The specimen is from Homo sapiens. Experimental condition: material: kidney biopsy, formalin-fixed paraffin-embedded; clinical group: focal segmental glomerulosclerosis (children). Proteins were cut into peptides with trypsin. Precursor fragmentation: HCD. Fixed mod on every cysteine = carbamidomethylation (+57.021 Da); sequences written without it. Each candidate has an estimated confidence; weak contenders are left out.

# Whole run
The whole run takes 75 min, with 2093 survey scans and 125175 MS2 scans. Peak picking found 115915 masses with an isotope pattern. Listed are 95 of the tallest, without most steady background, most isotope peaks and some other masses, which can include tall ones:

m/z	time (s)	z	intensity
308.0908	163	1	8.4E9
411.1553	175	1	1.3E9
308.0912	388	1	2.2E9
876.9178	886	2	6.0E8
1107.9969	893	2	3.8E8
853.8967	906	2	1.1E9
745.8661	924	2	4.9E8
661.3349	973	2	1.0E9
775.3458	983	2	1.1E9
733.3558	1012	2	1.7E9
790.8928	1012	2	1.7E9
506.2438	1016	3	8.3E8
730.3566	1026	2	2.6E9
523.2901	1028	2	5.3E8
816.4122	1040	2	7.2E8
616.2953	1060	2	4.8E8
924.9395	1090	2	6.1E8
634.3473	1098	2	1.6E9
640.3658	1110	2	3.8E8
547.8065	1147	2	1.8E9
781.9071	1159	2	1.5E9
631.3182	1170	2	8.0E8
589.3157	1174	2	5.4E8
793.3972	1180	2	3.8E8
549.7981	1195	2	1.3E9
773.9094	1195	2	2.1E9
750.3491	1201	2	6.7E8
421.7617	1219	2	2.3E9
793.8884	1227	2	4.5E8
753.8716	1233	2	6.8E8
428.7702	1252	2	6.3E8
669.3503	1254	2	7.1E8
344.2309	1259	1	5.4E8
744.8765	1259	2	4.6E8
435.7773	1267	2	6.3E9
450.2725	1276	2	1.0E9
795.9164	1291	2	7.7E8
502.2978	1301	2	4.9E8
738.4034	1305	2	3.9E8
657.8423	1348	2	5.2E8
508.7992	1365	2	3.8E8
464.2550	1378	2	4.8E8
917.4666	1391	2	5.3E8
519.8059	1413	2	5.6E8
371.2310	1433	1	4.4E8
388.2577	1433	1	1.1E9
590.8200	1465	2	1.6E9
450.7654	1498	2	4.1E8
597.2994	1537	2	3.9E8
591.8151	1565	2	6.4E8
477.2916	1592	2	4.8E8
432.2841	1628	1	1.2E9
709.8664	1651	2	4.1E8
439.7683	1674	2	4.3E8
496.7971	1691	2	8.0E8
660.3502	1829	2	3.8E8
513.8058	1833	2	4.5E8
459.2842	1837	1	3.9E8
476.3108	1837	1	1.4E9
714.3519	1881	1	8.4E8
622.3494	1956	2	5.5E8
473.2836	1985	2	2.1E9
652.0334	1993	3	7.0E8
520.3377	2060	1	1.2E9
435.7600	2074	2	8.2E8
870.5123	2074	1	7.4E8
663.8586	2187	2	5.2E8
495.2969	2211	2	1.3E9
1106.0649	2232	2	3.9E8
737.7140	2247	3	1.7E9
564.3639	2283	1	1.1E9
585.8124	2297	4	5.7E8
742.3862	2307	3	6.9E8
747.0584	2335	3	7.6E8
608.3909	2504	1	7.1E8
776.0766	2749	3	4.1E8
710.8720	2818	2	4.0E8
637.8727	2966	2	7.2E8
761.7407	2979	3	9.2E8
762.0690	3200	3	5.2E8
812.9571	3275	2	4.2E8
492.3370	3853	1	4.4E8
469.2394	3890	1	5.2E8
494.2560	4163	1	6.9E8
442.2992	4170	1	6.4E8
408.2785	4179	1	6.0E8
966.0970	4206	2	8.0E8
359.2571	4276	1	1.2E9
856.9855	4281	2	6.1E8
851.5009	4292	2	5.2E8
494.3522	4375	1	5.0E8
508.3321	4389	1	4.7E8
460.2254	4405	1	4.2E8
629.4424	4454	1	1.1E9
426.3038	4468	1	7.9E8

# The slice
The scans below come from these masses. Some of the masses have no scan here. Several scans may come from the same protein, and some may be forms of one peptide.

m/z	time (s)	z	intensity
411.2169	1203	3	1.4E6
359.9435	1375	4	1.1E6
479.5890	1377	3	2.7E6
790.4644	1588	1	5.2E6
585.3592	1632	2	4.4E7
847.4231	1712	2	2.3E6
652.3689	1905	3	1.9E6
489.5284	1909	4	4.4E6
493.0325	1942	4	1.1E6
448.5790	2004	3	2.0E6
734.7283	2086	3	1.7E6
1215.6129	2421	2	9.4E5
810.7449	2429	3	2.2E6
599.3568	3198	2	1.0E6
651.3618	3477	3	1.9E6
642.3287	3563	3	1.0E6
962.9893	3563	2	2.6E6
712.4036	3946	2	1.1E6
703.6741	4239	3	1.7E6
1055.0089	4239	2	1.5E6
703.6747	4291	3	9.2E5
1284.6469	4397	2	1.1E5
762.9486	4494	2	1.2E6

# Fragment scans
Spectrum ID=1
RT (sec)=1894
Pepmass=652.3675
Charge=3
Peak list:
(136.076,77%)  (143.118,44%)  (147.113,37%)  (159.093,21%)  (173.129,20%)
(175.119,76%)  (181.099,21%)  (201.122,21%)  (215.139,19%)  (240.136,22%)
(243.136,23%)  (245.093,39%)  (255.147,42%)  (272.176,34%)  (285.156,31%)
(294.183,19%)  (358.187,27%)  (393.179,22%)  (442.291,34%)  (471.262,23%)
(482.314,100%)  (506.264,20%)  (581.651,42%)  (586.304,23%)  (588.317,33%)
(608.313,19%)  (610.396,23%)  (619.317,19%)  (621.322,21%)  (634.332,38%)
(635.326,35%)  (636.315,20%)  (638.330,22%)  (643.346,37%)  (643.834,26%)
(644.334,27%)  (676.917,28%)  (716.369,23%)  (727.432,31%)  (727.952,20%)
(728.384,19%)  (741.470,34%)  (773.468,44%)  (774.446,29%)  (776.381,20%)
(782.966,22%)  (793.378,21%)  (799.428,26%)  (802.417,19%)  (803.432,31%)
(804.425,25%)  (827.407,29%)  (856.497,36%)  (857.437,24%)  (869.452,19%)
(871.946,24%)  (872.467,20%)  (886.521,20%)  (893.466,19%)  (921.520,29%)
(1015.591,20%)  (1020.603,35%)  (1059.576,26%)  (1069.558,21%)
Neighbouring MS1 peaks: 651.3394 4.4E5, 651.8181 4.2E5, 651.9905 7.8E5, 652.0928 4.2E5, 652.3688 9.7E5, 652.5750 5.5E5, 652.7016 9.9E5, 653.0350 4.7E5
Candidate: VLHGEQYLELYKPLPR (firm)
Protein: Peroxisomal multifunctional enzyme type 2 (HSD17B4, P51659)
Peak annotations: 136.08 -> Imm-Y, 175.12 -> y1+, 255.15 -> y2-NH3+, 272.18 -> y2+, 482.31 -> y4+, 610.40 -> y5+, 728.38 -> b12-H2O++, 773.47 -> y6+, 803.43 -> y13++, 827.41 -> b7+, 1015.59 -> y8+

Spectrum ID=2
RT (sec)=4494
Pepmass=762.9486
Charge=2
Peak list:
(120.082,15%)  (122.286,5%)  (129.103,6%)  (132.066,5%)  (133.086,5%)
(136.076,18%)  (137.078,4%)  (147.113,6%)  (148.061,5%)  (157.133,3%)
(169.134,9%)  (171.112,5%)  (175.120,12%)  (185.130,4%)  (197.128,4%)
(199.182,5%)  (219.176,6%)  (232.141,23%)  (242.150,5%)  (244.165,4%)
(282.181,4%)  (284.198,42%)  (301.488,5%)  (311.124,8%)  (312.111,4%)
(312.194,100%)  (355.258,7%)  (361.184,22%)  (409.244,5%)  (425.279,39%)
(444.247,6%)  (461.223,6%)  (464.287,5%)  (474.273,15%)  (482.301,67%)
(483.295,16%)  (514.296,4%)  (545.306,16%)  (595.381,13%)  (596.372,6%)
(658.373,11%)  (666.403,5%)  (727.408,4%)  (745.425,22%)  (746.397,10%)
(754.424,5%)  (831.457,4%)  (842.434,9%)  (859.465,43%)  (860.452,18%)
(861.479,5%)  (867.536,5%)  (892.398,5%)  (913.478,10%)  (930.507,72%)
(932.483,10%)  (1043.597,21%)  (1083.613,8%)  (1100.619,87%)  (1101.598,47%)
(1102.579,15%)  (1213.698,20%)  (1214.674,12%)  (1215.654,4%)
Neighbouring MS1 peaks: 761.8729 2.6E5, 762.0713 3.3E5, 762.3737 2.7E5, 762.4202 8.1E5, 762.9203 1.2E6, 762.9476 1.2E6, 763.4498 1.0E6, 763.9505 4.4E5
Candidate: [Formyl]-LGLLGLANSLAIEGR (good)
Protein: Peroxisomal multifunctional enzyme type 2 (HSD17B4, P51659)
Peak annotations: 157.13 -> int LA-CO, 171.11 -> a2+, 175.12 -> y1+, 185.13 -> int LA, 232.14 -> y2+, 242.15 -> int GLA, 284.20 -> a3+, 312.19 -> b3+, 361.18 -> y3+, 425.28 -> b4+, 464.29 -> b5-H2O+, 474.27 -> y4+, 482.30 -> b5+, 545.31 -> y5+, 595.38 -> b6+, 727.41 -> y7-H2O+, 745.43 -> y7+, 754.42 -> precursor-NH3++, 842.43 -> y8-NH3+, 859.47 -> y8+, 913.48 -> y9-NH3+, 930.51 -> y9+, 1043.60 -> y10+, 1100.62 -> y11+, 1213.70 -> y12+

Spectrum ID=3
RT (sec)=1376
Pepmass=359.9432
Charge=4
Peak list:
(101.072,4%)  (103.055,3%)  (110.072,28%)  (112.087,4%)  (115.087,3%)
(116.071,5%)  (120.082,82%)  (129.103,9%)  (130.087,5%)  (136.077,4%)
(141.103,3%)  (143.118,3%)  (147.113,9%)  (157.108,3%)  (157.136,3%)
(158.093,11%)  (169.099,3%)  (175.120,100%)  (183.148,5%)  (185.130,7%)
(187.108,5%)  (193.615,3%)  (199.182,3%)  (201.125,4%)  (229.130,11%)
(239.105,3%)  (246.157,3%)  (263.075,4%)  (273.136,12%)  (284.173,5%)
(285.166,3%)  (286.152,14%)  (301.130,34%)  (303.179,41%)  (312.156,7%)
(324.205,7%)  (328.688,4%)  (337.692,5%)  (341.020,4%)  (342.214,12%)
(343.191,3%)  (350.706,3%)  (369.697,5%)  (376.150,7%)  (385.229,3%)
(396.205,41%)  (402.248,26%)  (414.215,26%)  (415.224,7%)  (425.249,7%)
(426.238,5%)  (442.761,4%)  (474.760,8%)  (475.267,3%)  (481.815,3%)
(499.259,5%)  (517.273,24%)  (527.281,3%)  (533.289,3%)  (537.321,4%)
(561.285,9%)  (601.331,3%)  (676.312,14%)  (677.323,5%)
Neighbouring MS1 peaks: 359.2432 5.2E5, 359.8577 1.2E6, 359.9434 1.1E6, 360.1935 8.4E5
Candidate: M[Oxidation]DLLPLHM[Oxidation]GLHK (good)
Protein: Protein-glutamine gamma-glutamyltransferase 2 (TGM2, P21980)
Peak annotations: 110.07 -> Imm-H, 129.10 -> y1-H2O+, 130.09 -> y1-NH3+, 147.11 -> y1+, 263.08 -> b2+, 284.17 -> y2+, 312.16 -> b3-CH4SO+, 337.69 -> y6-CH4SO++, 369.70 -> y6++, 376.15 -> b3+, 426.24 -> y7++, 442.76 -> y8-CH4SO++, 474.76 -> y8++, 537.32 -> y5-CH4SO+
Apparently also in the isolation window: HYLFDVQR [z=3] - 175.12 -> y1+, 301.13 -> b2+, 303.18 -> y2+, 402.25 -> y3+, 414.22 -> b3+, 517.27 -> y4+, 561.29 -> b4+, 676.31 -> b5+

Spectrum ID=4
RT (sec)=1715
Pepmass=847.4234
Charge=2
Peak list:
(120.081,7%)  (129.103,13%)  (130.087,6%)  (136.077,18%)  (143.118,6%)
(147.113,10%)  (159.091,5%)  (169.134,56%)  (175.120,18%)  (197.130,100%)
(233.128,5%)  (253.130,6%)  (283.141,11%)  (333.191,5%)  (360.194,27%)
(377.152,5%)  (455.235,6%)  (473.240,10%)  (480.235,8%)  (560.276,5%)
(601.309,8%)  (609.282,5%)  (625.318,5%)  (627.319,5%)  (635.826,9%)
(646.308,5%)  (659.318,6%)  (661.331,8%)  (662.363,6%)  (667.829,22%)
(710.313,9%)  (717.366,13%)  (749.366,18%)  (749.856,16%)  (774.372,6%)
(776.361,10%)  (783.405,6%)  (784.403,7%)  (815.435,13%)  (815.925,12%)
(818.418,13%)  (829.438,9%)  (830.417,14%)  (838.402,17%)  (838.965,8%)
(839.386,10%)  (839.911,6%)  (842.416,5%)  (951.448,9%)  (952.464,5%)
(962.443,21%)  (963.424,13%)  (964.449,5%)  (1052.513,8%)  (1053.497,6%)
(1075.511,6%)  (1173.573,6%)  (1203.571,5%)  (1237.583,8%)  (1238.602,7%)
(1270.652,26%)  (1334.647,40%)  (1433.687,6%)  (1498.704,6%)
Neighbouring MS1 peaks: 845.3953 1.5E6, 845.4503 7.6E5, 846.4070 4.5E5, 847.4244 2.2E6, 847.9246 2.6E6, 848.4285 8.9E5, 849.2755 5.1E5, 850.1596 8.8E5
Candidate: PVYPGQTLQTEM[Oxidation]WK (firm)
Protein: Peroxisomal multifunctional enzyme type 2 (HSD17B4, P51659)
Peak annotations: 129.10 -> y1-H2O+, 130.09 -> y1-NH3+, 136.08 -> Imm-Y, 147.11 -> y1+, 159.09 -> Imm-W, 169.13 -> a2+, 197.13 -> b2+, 283.14 -> int PGQ, 333.19 -> y2+, 360.19 -> b3+, 480.24 -> y3+, 635.83 -> y11-CH4SO++, 659.32 -> y11-NH3++, 667.83 -> y11++, 710.31 -> y5+, 749.37 -> y12++, 838.40 -> precursor-H2O++, 951.45 -> y7+, 1052.51 -> y8+, 1237.58 -> y10+, 1270.65 -> y11-CH4SO+, 1334.65 -> y11+

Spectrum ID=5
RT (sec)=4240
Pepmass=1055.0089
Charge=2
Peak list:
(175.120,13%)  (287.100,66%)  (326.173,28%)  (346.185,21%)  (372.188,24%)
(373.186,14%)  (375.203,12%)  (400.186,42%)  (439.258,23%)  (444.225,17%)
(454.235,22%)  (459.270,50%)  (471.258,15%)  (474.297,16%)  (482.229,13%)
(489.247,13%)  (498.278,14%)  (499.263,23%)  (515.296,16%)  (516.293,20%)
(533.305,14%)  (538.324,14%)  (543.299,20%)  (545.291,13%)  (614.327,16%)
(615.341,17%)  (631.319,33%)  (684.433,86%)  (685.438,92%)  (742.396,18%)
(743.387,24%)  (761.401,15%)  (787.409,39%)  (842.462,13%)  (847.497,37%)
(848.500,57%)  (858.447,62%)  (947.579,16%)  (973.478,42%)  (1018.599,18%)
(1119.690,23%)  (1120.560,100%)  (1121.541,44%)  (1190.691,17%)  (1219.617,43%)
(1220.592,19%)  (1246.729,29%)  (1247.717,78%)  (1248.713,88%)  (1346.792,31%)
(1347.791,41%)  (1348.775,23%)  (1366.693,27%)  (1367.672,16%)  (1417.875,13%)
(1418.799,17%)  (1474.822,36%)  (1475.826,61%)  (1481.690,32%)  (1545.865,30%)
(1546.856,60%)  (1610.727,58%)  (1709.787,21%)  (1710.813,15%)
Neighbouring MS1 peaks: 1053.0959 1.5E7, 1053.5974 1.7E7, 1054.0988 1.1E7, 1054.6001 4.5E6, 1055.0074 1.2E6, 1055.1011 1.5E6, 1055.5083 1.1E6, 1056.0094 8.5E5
Candidate: DGNLVEDFVFDAGVGDIGNR (firm)
Protein: L-2-hydroxyglutarate dehydrogenase, mitochondrial (L2HGDH, Q9H9P8)
Peak annotations: 175.12 -> y1+, 287.10 -> b3+, 346.19 -> y3+, 372.19 -> a4+, 400.19 -> b4+, 459.27 -> y4+, 471.26 -> a5+, 482.23 -> b5-NH3+, 499.26 -> b5+, 631.32 -> y6+, 787.41 -> y8+, 858.45 -> y9+, 973.48 -> y10+, 1120.56 -> y11+, 1219.62 -> y12+, 1366.69 -> y13+, 1481.69 -> y14+, 1610.73 -> y15+, 1709.79 -> y16+

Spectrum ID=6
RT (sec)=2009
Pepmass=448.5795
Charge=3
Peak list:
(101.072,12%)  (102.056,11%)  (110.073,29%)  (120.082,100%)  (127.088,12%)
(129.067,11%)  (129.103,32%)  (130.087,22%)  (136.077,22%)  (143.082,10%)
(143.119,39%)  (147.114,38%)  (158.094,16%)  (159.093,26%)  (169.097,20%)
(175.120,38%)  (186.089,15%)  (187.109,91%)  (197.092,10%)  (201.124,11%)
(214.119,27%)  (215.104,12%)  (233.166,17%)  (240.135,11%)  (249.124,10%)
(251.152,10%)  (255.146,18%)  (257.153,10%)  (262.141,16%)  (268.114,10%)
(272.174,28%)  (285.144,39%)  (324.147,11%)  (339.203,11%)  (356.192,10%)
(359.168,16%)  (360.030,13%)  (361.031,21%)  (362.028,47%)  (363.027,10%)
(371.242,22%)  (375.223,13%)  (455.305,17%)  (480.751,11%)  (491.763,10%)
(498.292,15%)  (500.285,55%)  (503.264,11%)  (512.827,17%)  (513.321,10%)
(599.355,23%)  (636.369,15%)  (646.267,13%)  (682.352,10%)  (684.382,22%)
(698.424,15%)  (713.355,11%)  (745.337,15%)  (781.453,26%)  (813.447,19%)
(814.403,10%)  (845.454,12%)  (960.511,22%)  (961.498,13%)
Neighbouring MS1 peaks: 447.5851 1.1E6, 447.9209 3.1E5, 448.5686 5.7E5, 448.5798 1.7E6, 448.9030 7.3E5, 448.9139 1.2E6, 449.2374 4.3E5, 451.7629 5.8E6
Candidate: VNAVFEWHITK (good)
Protein: Peroxisomal multifunctional enzyme type 2 (HSD17B4, P51659)
Peak annotations: 102.06 -> Imm-E, 110.07 -> Imm-H, 120.08 -> Imm-F, 129.10 -> y1-H2O+, 130.09 -> y1-NH3+, 147.11 -> y1+, 159.09 -> Imm-W, 197.09 -> b2-NH3+, 214.12 -> b2+, 480.75 -> y7++, 684.38 -> y5+

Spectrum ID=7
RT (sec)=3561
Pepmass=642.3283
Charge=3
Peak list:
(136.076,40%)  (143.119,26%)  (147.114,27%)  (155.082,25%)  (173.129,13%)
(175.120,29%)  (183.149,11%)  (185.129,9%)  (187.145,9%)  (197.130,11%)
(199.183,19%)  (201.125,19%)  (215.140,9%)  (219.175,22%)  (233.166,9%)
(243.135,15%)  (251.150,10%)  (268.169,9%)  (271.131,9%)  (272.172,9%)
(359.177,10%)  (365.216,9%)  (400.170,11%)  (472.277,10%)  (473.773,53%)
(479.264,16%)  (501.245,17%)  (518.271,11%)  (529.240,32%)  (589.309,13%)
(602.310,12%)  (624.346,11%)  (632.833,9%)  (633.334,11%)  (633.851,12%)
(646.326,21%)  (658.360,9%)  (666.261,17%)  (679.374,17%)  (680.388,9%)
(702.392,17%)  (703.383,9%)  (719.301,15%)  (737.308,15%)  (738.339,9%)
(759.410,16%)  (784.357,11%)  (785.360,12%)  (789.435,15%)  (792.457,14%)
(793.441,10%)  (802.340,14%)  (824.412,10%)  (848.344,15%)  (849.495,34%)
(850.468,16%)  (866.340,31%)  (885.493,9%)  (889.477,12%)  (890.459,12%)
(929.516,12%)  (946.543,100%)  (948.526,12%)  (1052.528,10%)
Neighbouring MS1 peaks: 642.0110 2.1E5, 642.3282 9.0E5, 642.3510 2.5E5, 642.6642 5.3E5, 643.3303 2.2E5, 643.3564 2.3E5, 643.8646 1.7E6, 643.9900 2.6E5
Candidate: SM[Oxidation]M[Oxidation]GGGLAEIPGLSINFAK (firm)
Protein: Peroxisomal multifunctional enzyme type 2 (HSD17B4, P51659)
Peak annotations: 147.11 -> y1+, 201.13 -> y2-NH3+, 268.17 -> int IPG, 365.22 -> y3+, 473.77 -> y9++, 479.26 -> y4+, 666.26 -> b7+, 679.37 -> y6+, 737.31 -> b8+, 792.46 -> y7+, 802.34 -> b9-CH4SO+, 848.34 -> b9-H2O+, 849.50 -> y8+, 866.34 -> b9+, 929.52 -> y9-NH3+, 946.54 -> y9+
Apparently also in the isolation window: KEEELFLYLLQSGQAR [z=3] - 175.12 -> y1+, 518.27 -> y5+, 646.33 -> y6+, 759.41 -> y7+, 1052.53 -> b8+

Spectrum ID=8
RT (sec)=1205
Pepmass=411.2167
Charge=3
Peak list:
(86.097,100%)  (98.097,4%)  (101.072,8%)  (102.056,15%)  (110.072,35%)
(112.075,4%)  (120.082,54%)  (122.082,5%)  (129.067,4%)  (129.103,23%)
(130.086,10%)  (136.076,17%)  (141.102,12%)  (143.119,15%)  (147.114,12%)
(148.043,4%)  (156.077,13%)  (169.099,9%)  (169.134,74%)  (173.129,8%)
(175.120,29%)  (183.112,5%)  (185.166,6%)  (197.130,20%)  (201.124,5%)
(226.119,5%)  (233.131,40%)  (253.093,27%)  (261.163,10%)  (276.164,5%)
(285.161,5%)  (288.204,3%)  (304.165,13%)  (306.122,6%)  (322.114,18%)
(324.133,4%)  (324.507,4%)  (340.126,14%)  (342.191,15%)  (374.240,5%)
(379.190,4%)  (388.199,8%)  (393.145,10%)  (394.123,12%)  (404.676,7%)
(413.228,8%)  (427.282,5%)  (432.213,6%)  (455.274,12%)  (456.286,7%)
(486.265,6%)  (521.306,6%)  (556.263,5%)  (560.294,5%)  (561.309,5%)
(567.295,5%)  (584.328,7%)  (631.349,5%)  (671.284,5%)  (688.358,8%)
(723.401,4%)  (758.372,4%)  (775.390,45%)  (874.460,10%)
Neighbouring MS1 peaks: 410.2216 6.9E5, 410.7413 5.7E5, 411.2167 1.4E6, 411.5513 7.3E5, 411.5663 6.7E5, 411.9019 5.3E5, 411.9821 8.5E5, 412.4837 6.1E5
Candidate: M[Oxidation]LPVSGAFHTR (firm)
Protein: Malonyl-CoA-acyl carrier protein transacylase, mitochondrial (MCAT, Q8IVS2)
Peak annotations: 86.10 -> Imm-L/I, 101.07 -> int GA-CO, 110.07 -> Imm-H, 120.08 -> Imm-F, 129.07 -> int GA, 175.12 -> y1+, 197.13 -> b2-CH4SO+, 233.13 -> a2+, 324.51 -> y9+++, 379.19 -> y7-H2O++, 388.20 -> y7++, 413.23 -> y3+, 486.27 -> y9++, 560.29 -> y4+, 688.36 -> y6+, 775.39 -> y7+, 874.46 -> y8+

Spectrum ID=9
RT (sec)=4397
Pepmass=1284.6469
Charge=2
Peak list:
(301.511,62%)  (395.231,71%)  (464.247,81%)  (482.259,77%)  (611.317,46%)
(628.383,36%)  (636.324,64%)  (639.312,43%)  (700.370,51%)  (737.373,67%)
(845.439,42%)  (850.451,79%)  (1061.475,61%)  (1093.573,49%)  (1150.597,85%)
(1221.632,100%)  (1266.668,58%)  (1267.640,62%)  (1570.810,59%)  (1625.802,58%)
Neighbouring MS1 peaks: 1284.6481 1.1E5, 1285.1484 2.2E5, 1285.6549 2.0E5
Candidate: [Gln->pyro-Glu]-QVALSFAQDFQEAGGSVLTNFEVK (good)
Protein: L-2-hydroxyglutarate dehydrogenase, mitochondrial (L2HGDH, Q9H9P8)
Peak annotations: 395.23 -> b4+, 464.25 -> b5-H2O+, 482.26 -> b5+, 611.32 -> y12++, 636.32 -> y5+, 700.37 -> b7+, 737.37 -> y6+, 850.45 -> y7+, 1093.57 -> y10+, 1150.60 -> y11+, 1221.63 -> y12+, 1625.80 -> y15+

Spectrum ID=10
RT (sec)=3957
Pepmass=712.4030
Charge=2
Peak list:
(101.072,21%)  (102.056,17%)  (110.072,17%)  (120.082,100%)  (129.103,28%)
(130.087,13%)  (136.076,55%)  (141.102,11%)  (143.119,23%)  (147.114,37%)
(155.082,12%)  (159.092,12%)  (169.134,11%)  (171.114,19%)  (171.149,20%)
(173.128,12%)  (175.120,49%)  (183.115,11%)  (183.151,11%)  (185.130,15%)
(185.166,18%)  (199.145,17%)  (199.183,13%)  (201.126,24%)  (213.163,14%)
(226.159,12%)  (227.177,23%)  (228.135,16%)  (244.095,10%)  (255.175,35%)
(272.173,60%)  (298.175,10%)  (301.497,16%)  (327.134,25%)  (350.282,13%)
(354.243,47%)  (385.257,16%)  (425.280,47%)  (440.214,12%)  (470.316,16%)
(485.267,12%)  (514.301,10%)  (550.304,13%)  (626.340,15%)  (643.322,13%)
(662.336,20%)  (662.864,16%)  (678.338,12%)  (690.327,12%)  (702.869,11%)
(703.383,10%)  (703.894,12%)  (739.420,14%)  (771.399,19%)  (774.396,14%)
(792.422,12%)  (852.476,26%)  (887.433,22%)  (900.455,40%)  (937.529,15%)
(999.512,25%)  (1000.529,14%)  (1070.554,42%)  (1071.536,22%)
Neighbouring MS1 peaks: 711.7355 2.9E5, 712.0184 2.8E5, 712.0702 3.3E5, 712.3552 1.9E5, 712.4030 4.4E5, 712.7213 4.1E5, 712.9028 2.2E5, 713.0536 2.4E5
Candidate: [Formyl]-LIVAVEQEEIPR (good)
Protein: L-2-hydroxyglutarate dehydrogenase, mitochondrial (L2HGDH, Q9H9P8)
Peak annotations: 101.07 -> Imm-Q, 102.06 -> Imm-E, 175.12 -> y1+, 227.18 -> a2+, 255.18 -> b2+, 272.17 -> y2+, 354.24 -> b3+, 385.26 -> y3+, 425.28 -> b4+, 514.30 -> y4+, 703.38 -> precursor-H2O++, 703.89 -> precursor-NH3++, 771.40 -> y6+, 900.46 -> y7+, 999.51 -> y8+, 1070.55 -> y9+

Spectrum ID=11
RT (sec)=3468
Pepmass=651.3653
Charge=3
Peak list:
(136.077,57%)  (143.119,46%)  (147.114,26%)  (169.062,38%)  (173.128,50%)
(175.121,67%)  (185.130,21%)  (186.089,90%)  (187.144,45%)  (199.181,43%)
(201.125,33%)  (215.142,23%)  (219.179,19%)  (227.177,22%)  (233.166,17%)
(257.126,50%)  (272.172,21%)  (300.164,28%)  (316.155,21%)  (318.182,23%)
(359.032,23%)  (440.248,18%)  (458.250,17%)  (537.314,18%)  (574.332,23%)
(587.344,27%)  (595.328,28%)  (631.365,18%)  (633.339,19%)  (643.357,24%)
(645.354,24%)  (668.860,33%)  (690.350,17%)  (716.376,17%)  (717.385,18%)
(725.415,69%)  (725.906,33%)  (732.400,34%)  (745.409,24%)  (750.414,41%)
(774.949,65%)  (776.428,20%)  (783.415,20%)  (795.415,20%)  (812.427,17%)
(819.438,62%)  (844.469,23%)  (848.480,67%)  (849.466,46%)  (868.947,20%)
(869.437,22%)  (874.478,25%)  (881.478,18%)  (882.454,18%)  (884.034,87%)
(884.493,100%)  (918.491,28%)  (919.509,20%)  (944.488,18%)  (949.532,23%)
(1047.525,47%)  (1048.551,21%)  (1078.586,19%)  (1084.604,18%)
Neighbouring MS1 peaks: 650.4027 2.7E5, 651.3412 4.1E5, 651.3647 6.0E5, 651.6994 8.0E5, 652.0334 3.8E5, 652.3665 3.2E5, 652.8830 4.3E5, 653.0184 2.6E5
Candidate: GQAFVIFK[Methyl]EVSSATNALR (fair) or GQAFVIFKE[Methyl]VSSATNALR (speculative)
The site of the modification is ambiguous.
Protein: U1 small nuclear ribonucleoprotein A (SNRPA, P09012)
Peak annotations, taking the likeliest candidate: 169.06 -> b2-NH3+, 175.12 -> y1+, 186.09 -> b2+, 257.13 -> b3+, 316.16 -> int EVS, 318.18 -> int AFV, 574.33 -> y5+, 595.33 -> y11++, 645.35 -> precursor-H2O+++, 668.86 -> y12++, 725.42 -> y13++, 732.40 -> y7+, 745.41 -> b7-H2O+, 774.95 -> y14++, 819.44 -> y8+, 848.48 -> y15++, 918.49 -> y9+, 1047.53 -> y10+

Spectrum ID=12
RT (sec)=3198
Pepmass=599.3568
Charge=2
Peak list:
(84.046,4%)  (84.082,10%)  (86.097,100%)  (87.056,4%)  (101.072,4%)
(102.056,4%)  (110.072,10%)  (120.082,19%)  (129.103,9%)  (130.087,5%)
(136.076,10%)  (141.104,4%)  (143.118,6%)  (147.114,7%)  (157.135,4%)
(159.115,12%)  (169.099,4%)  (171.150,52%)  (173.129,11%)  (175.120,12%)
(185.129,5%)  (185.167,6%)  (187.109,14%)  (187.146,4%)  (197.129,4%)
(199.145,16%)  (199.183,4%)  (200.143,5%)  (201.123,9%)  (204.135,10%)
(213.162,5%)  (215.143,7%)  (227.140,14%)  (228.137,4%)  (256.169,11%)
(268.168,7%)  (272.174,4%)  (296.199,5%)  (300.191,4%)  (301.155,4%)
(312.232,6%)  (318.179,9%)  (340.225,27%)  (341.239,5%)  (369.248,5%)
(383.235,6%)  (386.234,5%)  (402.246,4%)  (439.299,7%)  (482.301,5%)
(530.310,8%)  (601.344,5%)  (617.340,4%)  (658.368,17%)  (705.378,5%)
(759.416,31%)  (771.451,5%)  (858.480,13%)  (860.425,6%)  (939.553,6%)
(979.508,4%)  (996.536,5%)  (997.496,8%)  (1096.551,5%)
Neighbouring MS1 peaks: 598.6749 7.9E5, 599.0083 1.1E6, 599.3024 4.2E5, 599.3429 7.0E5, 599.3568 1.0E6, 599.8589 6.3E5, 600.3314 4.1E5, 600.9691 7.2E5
Candidate: [Formyl]-VVLVTGAGAGLGR (good)
Protein: Peroxisomal multifunctional enzyme type 2 (HSD17B4, P51659)
Peak annotations: 86.10 -> Imm-L/I, 173.13 -> int VT-CO, 175.12 -> y1+, 185.17 -> int VL-CO, 199.15 -> a2+, 201.12 -> int VT, 213.16 -> int VL, 227.14 -> b2+, 228.14 -> int GLG, 312.23 -> a3+, 340.23 -> b3+, 402.25 -> y4+, 439.30 -> b4+, 530.31 -> y6+, 601.34 -> y7+, 658.37 -> y8+, 759.42 -> y9+, 858.48 -> y10+

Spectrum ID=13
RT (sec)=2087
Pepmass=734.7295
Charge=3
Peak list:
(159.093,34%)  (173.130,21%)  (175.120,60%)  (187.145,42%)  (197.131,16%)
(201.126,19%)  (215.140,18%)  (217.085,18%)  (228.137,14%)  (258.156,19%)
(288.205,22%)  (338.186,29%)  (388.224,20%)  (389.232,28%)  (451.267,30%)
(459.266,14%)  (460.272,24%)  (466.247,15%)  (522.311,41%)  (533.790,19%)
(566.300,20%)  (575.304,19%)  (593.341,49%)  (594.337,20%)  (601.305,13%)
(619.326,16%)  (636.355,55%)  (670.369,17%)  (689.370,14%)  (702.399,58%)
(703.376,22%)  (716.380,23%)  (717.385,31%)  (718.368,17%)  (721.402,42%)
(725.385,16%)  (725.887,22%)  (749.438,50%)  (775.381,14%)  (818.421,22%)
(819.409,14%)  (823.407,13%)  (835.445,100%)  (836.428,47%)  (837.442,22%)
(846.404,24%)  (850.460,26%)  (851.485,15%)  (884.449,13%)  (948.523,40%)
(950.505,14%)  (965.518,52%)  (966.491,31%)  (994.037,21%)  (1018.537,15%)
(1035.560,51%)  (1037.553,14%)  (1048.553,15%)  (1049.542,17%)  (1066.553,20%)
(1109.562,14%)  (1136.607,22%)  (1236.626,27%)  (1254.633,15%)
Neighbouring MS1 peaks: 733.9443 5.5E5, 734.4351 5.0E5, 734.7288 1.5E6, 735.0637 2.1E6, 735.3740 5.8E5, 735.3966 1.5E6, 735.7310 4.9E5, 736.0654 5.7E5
Candidate: RPPDAVLTDTTSLNQAALYR (firm)
Protein: Peroxisomal multifunctional enzyme type 2 (HSD17B4, P51659)
Peak annotations: 173.13 -> int SL-CO, 175.12 -> y1+, 187.15 -> int LT-CO, 197.13 -> int LT-H2O, 201.13 -> int SL, 215.14 -> int LT, 217.09 -> int TD, 228.14 -> int LN, 338.19 -> y2+, 451.27 -> y3+, 466.25 -> b4+, 522.31 -> y4+, 533.79 -> b10++, 575.30 -> b11-H2O++, 593.34 -> y5+, 619.33 -> y11++, 636.36 -> b6+, 718.37 -> y13-H2O++, 721.40 -> y6+, 749.44 -> b7+, 775.38 -> y14-NH3++, 818.42 -> y7-NH3+, 835.45 -> y7+, 948.52 -> y8+, 965.52 -> b9+, 966.49 -> y18-NH3++, 1018.54 -> y9-NH3+, 1035.56 -> y9+, 1048.55 -> b10-H2O+, 1049.54 -> b10-NH3+, 1066.55 -> b10+, 1136.61 -> y10+, 1236.63 -> b12-H2O+, 1254.63 -> b12+

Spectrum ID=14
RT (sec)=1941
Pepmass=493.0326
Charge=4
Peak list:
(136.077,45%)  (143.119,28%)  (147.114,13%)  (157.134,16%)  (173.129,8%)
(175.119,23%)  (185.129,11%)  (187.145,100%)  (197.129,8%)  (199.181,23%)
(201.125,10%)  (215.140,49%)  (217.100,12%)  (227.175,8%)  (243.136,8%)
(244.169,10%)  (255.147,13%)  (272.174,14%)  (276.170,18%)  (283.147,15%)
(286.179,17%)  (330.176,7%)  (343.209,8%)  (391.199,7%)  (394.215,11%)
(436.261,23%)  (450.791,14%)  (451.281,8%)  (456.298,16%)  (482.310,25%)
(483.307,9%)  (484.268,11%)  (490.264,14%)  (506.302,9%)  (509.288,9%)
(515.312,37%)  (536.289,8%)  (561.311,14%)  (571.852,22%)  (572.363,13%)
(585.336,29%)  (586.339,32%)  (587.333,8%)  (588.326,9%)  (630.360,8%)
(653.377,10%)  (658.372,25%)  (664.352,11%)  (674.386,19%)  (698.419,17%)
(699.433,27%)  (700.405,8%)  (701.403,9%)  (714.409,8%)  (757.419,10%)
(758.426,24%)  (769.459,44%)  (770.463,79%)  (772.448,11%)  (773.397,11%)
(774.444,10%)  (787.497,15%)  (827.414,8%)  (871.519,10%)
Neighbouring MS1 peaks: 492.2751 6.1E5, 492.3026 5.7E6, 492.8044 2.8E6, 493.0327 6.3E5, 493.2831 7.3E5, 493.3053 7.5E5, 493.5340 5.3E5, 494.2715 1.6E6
Against scan 1, the neutral mass is about 14.02 Da heavier. Shared peaks include scan 1's b7+, y1+, y2+ and y4+. Shifted by that mass: scan 1's y6+ to 787.50.
Candidate: VLHGEQYLELYK[Methyl]PLPR (good)
Protein: Peroxisomal multifunctional enzyme type 2 (HSD17B4, P51659)
Peak annotations: 136.08 -> Imm-Y, 175.12 -> y1+, 255.15 -> y2-NH3+, 272.17 -> y2+, 450.79 -> y7++, 482.31 -> y4+, 506.30 -> y8-H2O++, 515.31 -> y8++, 536.29 -> b5+, 571.85 -> y9++, 653.38 -> y10++, 664.35 -> b6+, 770.46 -> y6-NH3+, 787.50 -> y6+, 827.41 -> b7+

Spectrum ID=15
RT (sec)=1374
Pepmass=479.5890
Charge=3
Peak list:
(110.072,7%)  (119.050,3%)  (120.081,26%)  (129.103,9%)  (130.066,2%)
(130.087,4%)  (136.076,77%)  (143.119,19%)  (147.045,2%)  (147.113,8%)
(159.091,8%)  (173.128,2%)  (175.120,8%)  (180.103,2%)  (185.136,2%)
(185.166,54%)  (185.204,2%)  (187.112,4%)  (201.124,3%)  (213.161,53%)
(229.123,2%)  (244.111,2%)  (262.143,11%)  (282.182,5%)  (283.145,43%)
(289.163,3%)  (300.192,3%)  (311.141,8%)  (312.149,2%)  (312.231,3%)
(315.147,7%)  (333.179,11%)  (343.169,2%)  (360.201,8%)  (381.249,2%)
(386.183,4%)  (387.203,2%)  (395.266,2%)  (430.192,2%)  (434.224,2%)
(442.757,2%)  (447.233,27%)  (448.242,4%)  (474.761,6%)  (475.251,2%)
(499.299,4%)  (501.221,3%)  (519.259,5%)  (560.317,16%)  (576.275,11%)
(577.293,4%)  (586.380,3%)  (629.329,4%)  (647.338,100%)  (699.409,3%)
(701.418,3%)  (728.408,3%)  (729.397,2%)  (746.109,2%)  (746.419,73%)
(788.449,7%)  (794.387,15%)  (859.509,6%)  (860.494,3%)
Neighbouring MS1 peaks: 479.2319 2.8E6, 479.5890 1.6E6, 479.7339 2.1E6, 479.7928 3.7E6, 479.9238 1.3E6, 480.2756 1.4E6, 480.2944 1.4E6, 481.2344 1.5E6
Candidate: M[Oxidation]DLLPLHM[Oxidation]GLHK (tentative)
Protein: Protein-glutamine gamma-glutamyltransferase 2 (TGM2, P21980), if the peptide is right
Peak annotations: 110.07 -> Imm-H, 129.10 -> y1-H2O+, 130.09 -> y1-NH3+, 147.11 -> y1+, 442.76 -> y8-CH4SO++, 474.76 -> y8++, 577.29 -> b10++
Apparently also in the isolation window: VLVSLSAGGR [z=2] - 175.12 -> y1+, 213.16 -> b2+, 289.16 -> y3+, 360.20 -> y4+, 447.23 -> y5+, 560.32 -> y6+, 746.42 -> y8+

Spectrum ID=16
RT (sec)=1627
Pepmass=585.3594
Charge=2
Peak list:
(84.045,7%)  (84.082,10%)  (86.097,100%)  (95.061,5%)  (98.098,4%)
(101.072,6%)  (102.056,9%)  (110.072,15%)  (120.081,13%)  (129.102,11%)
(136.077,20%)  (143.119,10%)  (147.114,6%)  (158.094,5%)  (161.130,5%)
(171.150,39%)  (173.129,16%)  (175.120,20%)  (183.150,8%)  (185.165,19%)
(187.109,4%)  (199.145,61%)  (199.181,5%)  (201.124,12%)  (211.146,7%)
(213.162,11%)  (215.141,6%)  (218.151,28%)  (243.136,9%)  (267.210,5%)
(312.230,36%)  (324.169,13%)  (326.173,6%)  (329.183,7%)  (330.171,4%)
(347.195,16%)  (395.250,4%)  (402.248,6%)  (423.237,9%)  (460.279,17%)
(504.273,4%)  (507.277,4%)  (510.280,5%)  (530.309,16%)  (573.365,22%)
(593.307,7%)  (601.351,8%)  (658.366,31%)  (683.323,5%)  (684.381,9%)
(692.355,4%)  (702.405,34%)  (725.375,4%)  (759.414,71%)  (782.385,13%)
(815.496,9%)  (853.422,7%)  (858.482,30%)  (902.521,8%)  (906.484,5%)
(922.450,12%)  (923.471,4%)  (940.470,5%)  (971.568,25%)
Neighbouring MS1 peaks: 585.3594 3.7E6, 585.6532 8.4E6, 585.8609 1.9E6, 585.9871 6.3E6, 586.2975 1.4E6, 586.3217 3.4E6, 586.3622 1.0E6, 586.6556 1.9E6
Compared with scan 12, this peptide measures about 27.99 Da lighter. The peaks in common include that scan's y1+, y4+, y6+, y8+, y9+ and y10+. Shifted by that mass: that scan's b2+ to 199.15, b3+ to 312.23.
Candidate: VVLVTGAGAGLGR (firm)
Protein: Peroxisomal multifunctional enzyme type 2 (HSD17B4, P51659)
Peak annotations: 86.10 -> Imm-L/I, 158.09 -> y1-NH3+, 171.15 -> a2+, 173.13 -> int VT-CO, 175.12 -> y1+, 185.17 -> int VL-CO, 199.15 -> b2+, 201.12 -> int VT, 213.16 -> int VL, 312.23 -> b3+, 329.18 -> int VTGA, 402.25 -> y4+, 530.31 -> y6+, 658.37 -> y8+, 759.41 -> y9+, 858.48 -> y10+, 971.57 -> y11+

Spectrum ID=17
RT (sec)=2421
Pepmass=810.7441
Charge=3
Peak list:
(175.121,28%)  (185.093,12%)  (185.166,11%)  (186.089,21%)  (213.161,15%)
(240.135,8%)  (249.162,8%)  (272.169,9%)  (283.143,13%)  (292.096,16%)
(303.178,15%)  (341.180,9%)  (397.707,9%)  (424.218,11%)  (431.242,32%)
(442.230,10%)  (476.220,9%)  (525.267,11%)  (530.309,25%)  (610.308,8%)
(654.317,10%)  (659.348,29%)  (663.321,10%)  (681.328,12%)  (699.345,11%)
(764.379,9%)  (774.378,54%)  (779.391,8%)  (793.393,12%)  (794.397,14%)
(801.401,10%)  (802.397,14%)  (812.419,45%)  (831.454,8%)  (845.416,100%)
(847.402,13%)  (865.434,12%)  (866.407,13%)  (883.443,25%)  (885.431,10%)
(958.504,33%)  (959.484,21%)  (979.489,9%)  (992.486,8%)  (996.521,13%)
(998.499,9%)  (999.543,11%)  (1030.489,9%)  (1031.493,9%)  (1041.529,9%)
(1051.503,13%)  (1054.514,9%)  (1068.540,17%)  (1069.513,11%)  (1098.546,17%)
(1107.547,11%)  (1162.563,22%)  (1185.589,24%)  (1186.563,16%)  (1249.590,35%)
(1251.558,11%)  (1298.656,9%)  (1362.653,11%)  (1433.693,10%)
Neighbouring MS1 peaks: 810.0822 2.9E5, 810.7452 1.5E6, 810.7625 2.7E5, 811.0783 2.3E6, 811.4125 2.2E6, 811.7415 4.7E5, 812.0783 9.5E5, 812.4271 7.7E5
Candidate: NAPSPAATSSIAISGM[Oxidation]IADEVQQR (firm)
Protein: L-2-hydroxyglutarate dehydrogenase, mitochondrial (L2HGDH, Q9H9P8)
Peak annotations: 175.12 -> y1+, 185.09 -> int PS, 186.09 -> b2+, 240.14 -> int PAA, 283.14 -> b3+, 292.10 -> int SGM[Oxidation], 303.18 -> y2+, 431.24 -> y3+, 525.27 -> int PSPAAT, 530.31 -> y4+, 659.35 -> y5+, 774.38 -> y6+, 845.42 -> y7+, 866.41 -> b10-H2O+, 958.50 -> y8+, 979.49 -> b11-H2O+, 1051.50 -> b12-NH3+, 1068.54 -> b12+, 1162.56 -> y10+, 1185.59 -> y11-CH4SO+, 1249.59 -> y11+

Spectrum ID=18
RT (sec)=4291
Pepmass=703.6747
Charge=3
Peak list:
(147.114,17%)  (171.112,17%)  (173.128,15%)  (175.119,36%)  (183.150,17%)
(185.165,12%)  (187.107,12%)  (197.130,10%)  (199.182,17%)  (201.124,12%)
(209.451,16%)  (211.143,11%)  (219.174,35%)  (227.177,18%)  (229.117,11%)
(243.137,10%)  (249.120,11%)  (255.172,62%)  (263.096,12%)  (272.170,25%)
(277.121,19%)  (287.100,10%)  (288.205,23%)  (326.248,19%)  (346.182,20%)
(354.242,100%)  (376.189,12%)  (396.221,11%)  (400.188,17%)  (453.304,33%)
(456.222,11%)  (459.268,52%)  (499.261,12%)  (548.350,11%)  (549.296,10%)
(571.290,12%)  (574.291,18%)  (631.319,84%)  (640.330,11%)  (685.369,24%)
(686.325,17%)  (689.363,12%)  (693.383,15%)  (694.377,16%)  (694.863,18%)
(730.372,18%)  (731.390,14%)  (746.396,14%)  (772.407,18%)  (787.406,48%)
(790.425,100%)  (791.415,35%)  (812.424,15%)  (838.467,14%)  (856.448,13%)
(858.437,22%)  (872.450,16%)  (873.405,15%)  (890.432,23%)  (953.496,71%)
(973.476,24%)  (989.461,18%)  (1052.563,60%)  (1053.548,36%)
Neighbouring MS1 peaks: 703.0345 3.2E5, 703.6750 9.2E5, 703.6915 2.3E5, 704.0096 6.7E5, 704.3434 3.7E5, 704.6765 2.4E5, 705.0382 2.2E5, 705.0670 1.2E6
The same neutral mass as scan 5, at another charge. Shared peaks include that scan's b5+, y1+, y3+, y4+, y6+, y8+, y9+ and y10+.
Candidate: DGNLVEDFVFDAGVGDIGNR (firm)
Protein: L-2-hydroxyglutarate dehydrogenase, mitochondrial (L2HGDH, Q9H9P8)
Peak annotations: 175.12 -> y1+, 287.10 -> b3+, 346.18 -> y3+, 400.19 -> b4+, 459.27 -> y4+, 499.26 -> b5+, 574.29 -> y5+, 631.32 -> y6+, 730.37 -> y7+, 787.41 -> y8+, 858.44 -> y9+, 973.48 -> y10+, 989.46 -> b9+

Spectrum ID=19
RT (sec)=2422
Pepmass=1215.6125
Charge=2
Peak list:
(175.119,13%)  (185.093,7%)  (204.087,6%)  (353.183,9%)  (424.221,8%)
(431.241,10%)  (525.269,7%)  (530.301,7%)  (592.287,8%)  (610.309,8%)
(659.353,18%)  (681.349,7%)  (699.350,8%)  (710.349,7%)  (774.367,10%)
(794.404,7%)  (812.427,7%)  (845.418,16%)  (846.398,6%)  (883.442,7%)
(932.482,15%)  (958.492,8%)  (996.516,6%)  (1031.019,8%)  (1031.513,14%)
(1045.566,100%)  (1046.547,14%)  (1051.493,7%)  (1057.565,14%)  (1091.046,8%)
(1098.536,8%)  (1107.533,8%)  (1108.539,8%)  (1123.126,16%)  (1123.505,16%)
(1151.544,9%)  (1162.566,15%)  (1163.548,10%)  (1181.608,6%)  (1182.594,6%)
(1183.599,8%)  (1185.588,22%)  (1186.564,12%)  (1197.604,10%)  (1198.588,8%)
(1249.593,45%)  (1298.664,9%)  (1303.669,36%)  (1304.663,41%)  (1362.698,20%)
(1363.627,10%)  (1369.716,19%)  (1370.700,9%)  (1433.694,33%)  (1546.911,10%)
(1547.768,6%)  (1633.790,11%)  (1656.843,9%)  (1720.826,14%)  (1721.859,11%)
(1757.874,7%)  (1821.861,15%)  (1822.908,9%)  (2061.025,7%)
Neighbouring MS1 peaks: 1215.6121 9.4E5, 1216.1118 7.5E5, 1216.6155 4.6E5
Same neutral mass as scan 17, at another charge and at about the same time. The peaks in common include scan 17's y3+, y4+, y5+, y6+, y7+, y8+, y10+ and y11+.
Candidate: NAPSPAATSSIAISGM[Oxidation]IADEVQQR (firm)
Protein: L-2-hydroxyglutarate dehydrogenase, mitochondrial (L2HGDH, Q9H9P8)
Peak annotations: 175.12 -> y1+, 353.18 -> int APSP, 424.22 -> int PSPAA, 431.24 -> y3+, 525.27 -> int PSPAAT, 530.30 -> y4+, 659.35 -> y5+, 710.35 -> b8+, 774.37 -> y6+, 845.42 -> y7+, 958.49 -> y8+, 1031.02 -> y20++, 1031.51 -> y20++ isotope, 1051.49 -> b12-NH3+, 1162.57 -> y10+, 1181.61 -> b13+, 1183.60 -> precursor-CH4SO++, 1185.59 -> y11-CH4SO+, 1249.59 -> y11+, 1298.66 -> y12-CH4SO+, 1369.72 -> y13-CH4SO+, 1433.69 -> y13+, 1633.79 -> y15+, 1656.84 -> b18+, 1720.83 -> y16+, 2061.03 -> y20+

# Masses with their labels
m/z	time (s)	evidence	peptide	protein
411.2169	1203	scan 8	M[Oxidation]LPVSGAFHTR	MCAT
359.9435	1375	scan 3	M[Oxidation]DLLPLHM[Oxidation]GLHK	TGM2
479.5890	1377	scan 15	M[Oxidation]DLLPLHM[Oxidation]GLHK (only a guess)	TGM2, if the peptide is right
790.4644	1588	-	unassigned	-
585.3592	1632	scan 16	VVLVTGAGAGLGR	HSD17B4
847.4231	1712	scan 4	PVYPGQTLQTEM[Oxidation]WK	HSD17B4
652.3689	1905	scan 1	VLHGEQYLELYKPLPR	HSD17B4
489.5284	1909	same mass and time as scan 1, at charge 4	VLHGEQYLELYKPLPR	HSD17B4
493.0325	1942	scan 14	VLHGEQYLELYK[Methyl]PLPR	HSD17B4
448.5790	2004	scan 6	VNAVFEWHITK	HSD17B4
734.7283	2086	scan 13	RPPDAVLTDTTSLNQAALYR	HSD17B4
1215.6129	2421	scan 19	NAPSPAATSSIAISGM[Oxidation]IADEVQQR	L2HGDH
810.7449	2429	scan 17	NAPSPAATSSIAISGM[Oxidation]IADEVQQR	L2HGDH
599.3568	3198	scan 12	[Formyl]-VVLVTGAGAGLGR	HSD17B4
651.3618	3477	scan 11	GQAFVIFK[Methyl]EVSSATNALR (site uncertain)	SNRPA
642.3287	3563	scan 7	SM[Oxidation]M[Oxidation]GGGLAEIPGLSINFAK	HSD17B4
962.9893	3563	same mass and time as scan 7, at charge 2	SM[Oxidation]M[Oxidation]GGGLAEIPGLSINFAK	HSD17B4
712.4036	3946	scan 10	[Formyl]-LIVAVEQEEIPR	L2HGDH
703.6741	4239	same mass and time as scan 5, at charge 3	DGNLVEDFVFDAGVGDIGNR	L2HGDH
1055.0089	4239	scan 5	DGNLVEDFVFDAGVGDIGNR	L2HGDH
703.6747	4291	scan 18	DGNLVEDFVFDAGVGDIGNR	L2HGDH
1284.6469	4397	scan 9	[Gln->pyro-Glu]-QVALSFAQDFQEAGGSVLTNFEVK	L2HGDH
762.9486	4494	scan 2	[Formyl]-LGLLGLANSLAIEGR	HSD17B4

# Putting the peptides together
- Scans 1, 2, 4, 6, 7, 12, 13, 14 and 16: 7 peptides of Peroxisomal multifunctional enzyme type 2 (HSD17B4, P51659). These scans cover residues 11-23, 169-183, 385-419, 487-506, 566-579 and 646-656 of its 736 residues.
- Scans 5, 9, 10, 17, 18 and 19: 4 peptides of L-2-hydroxyglutarate dehydrogenase, mitochondrial (L2HGDH, Q9H9P8). These scans cover residues 137-148, 197-220, 412-431 and 437-460 of its 463 residues.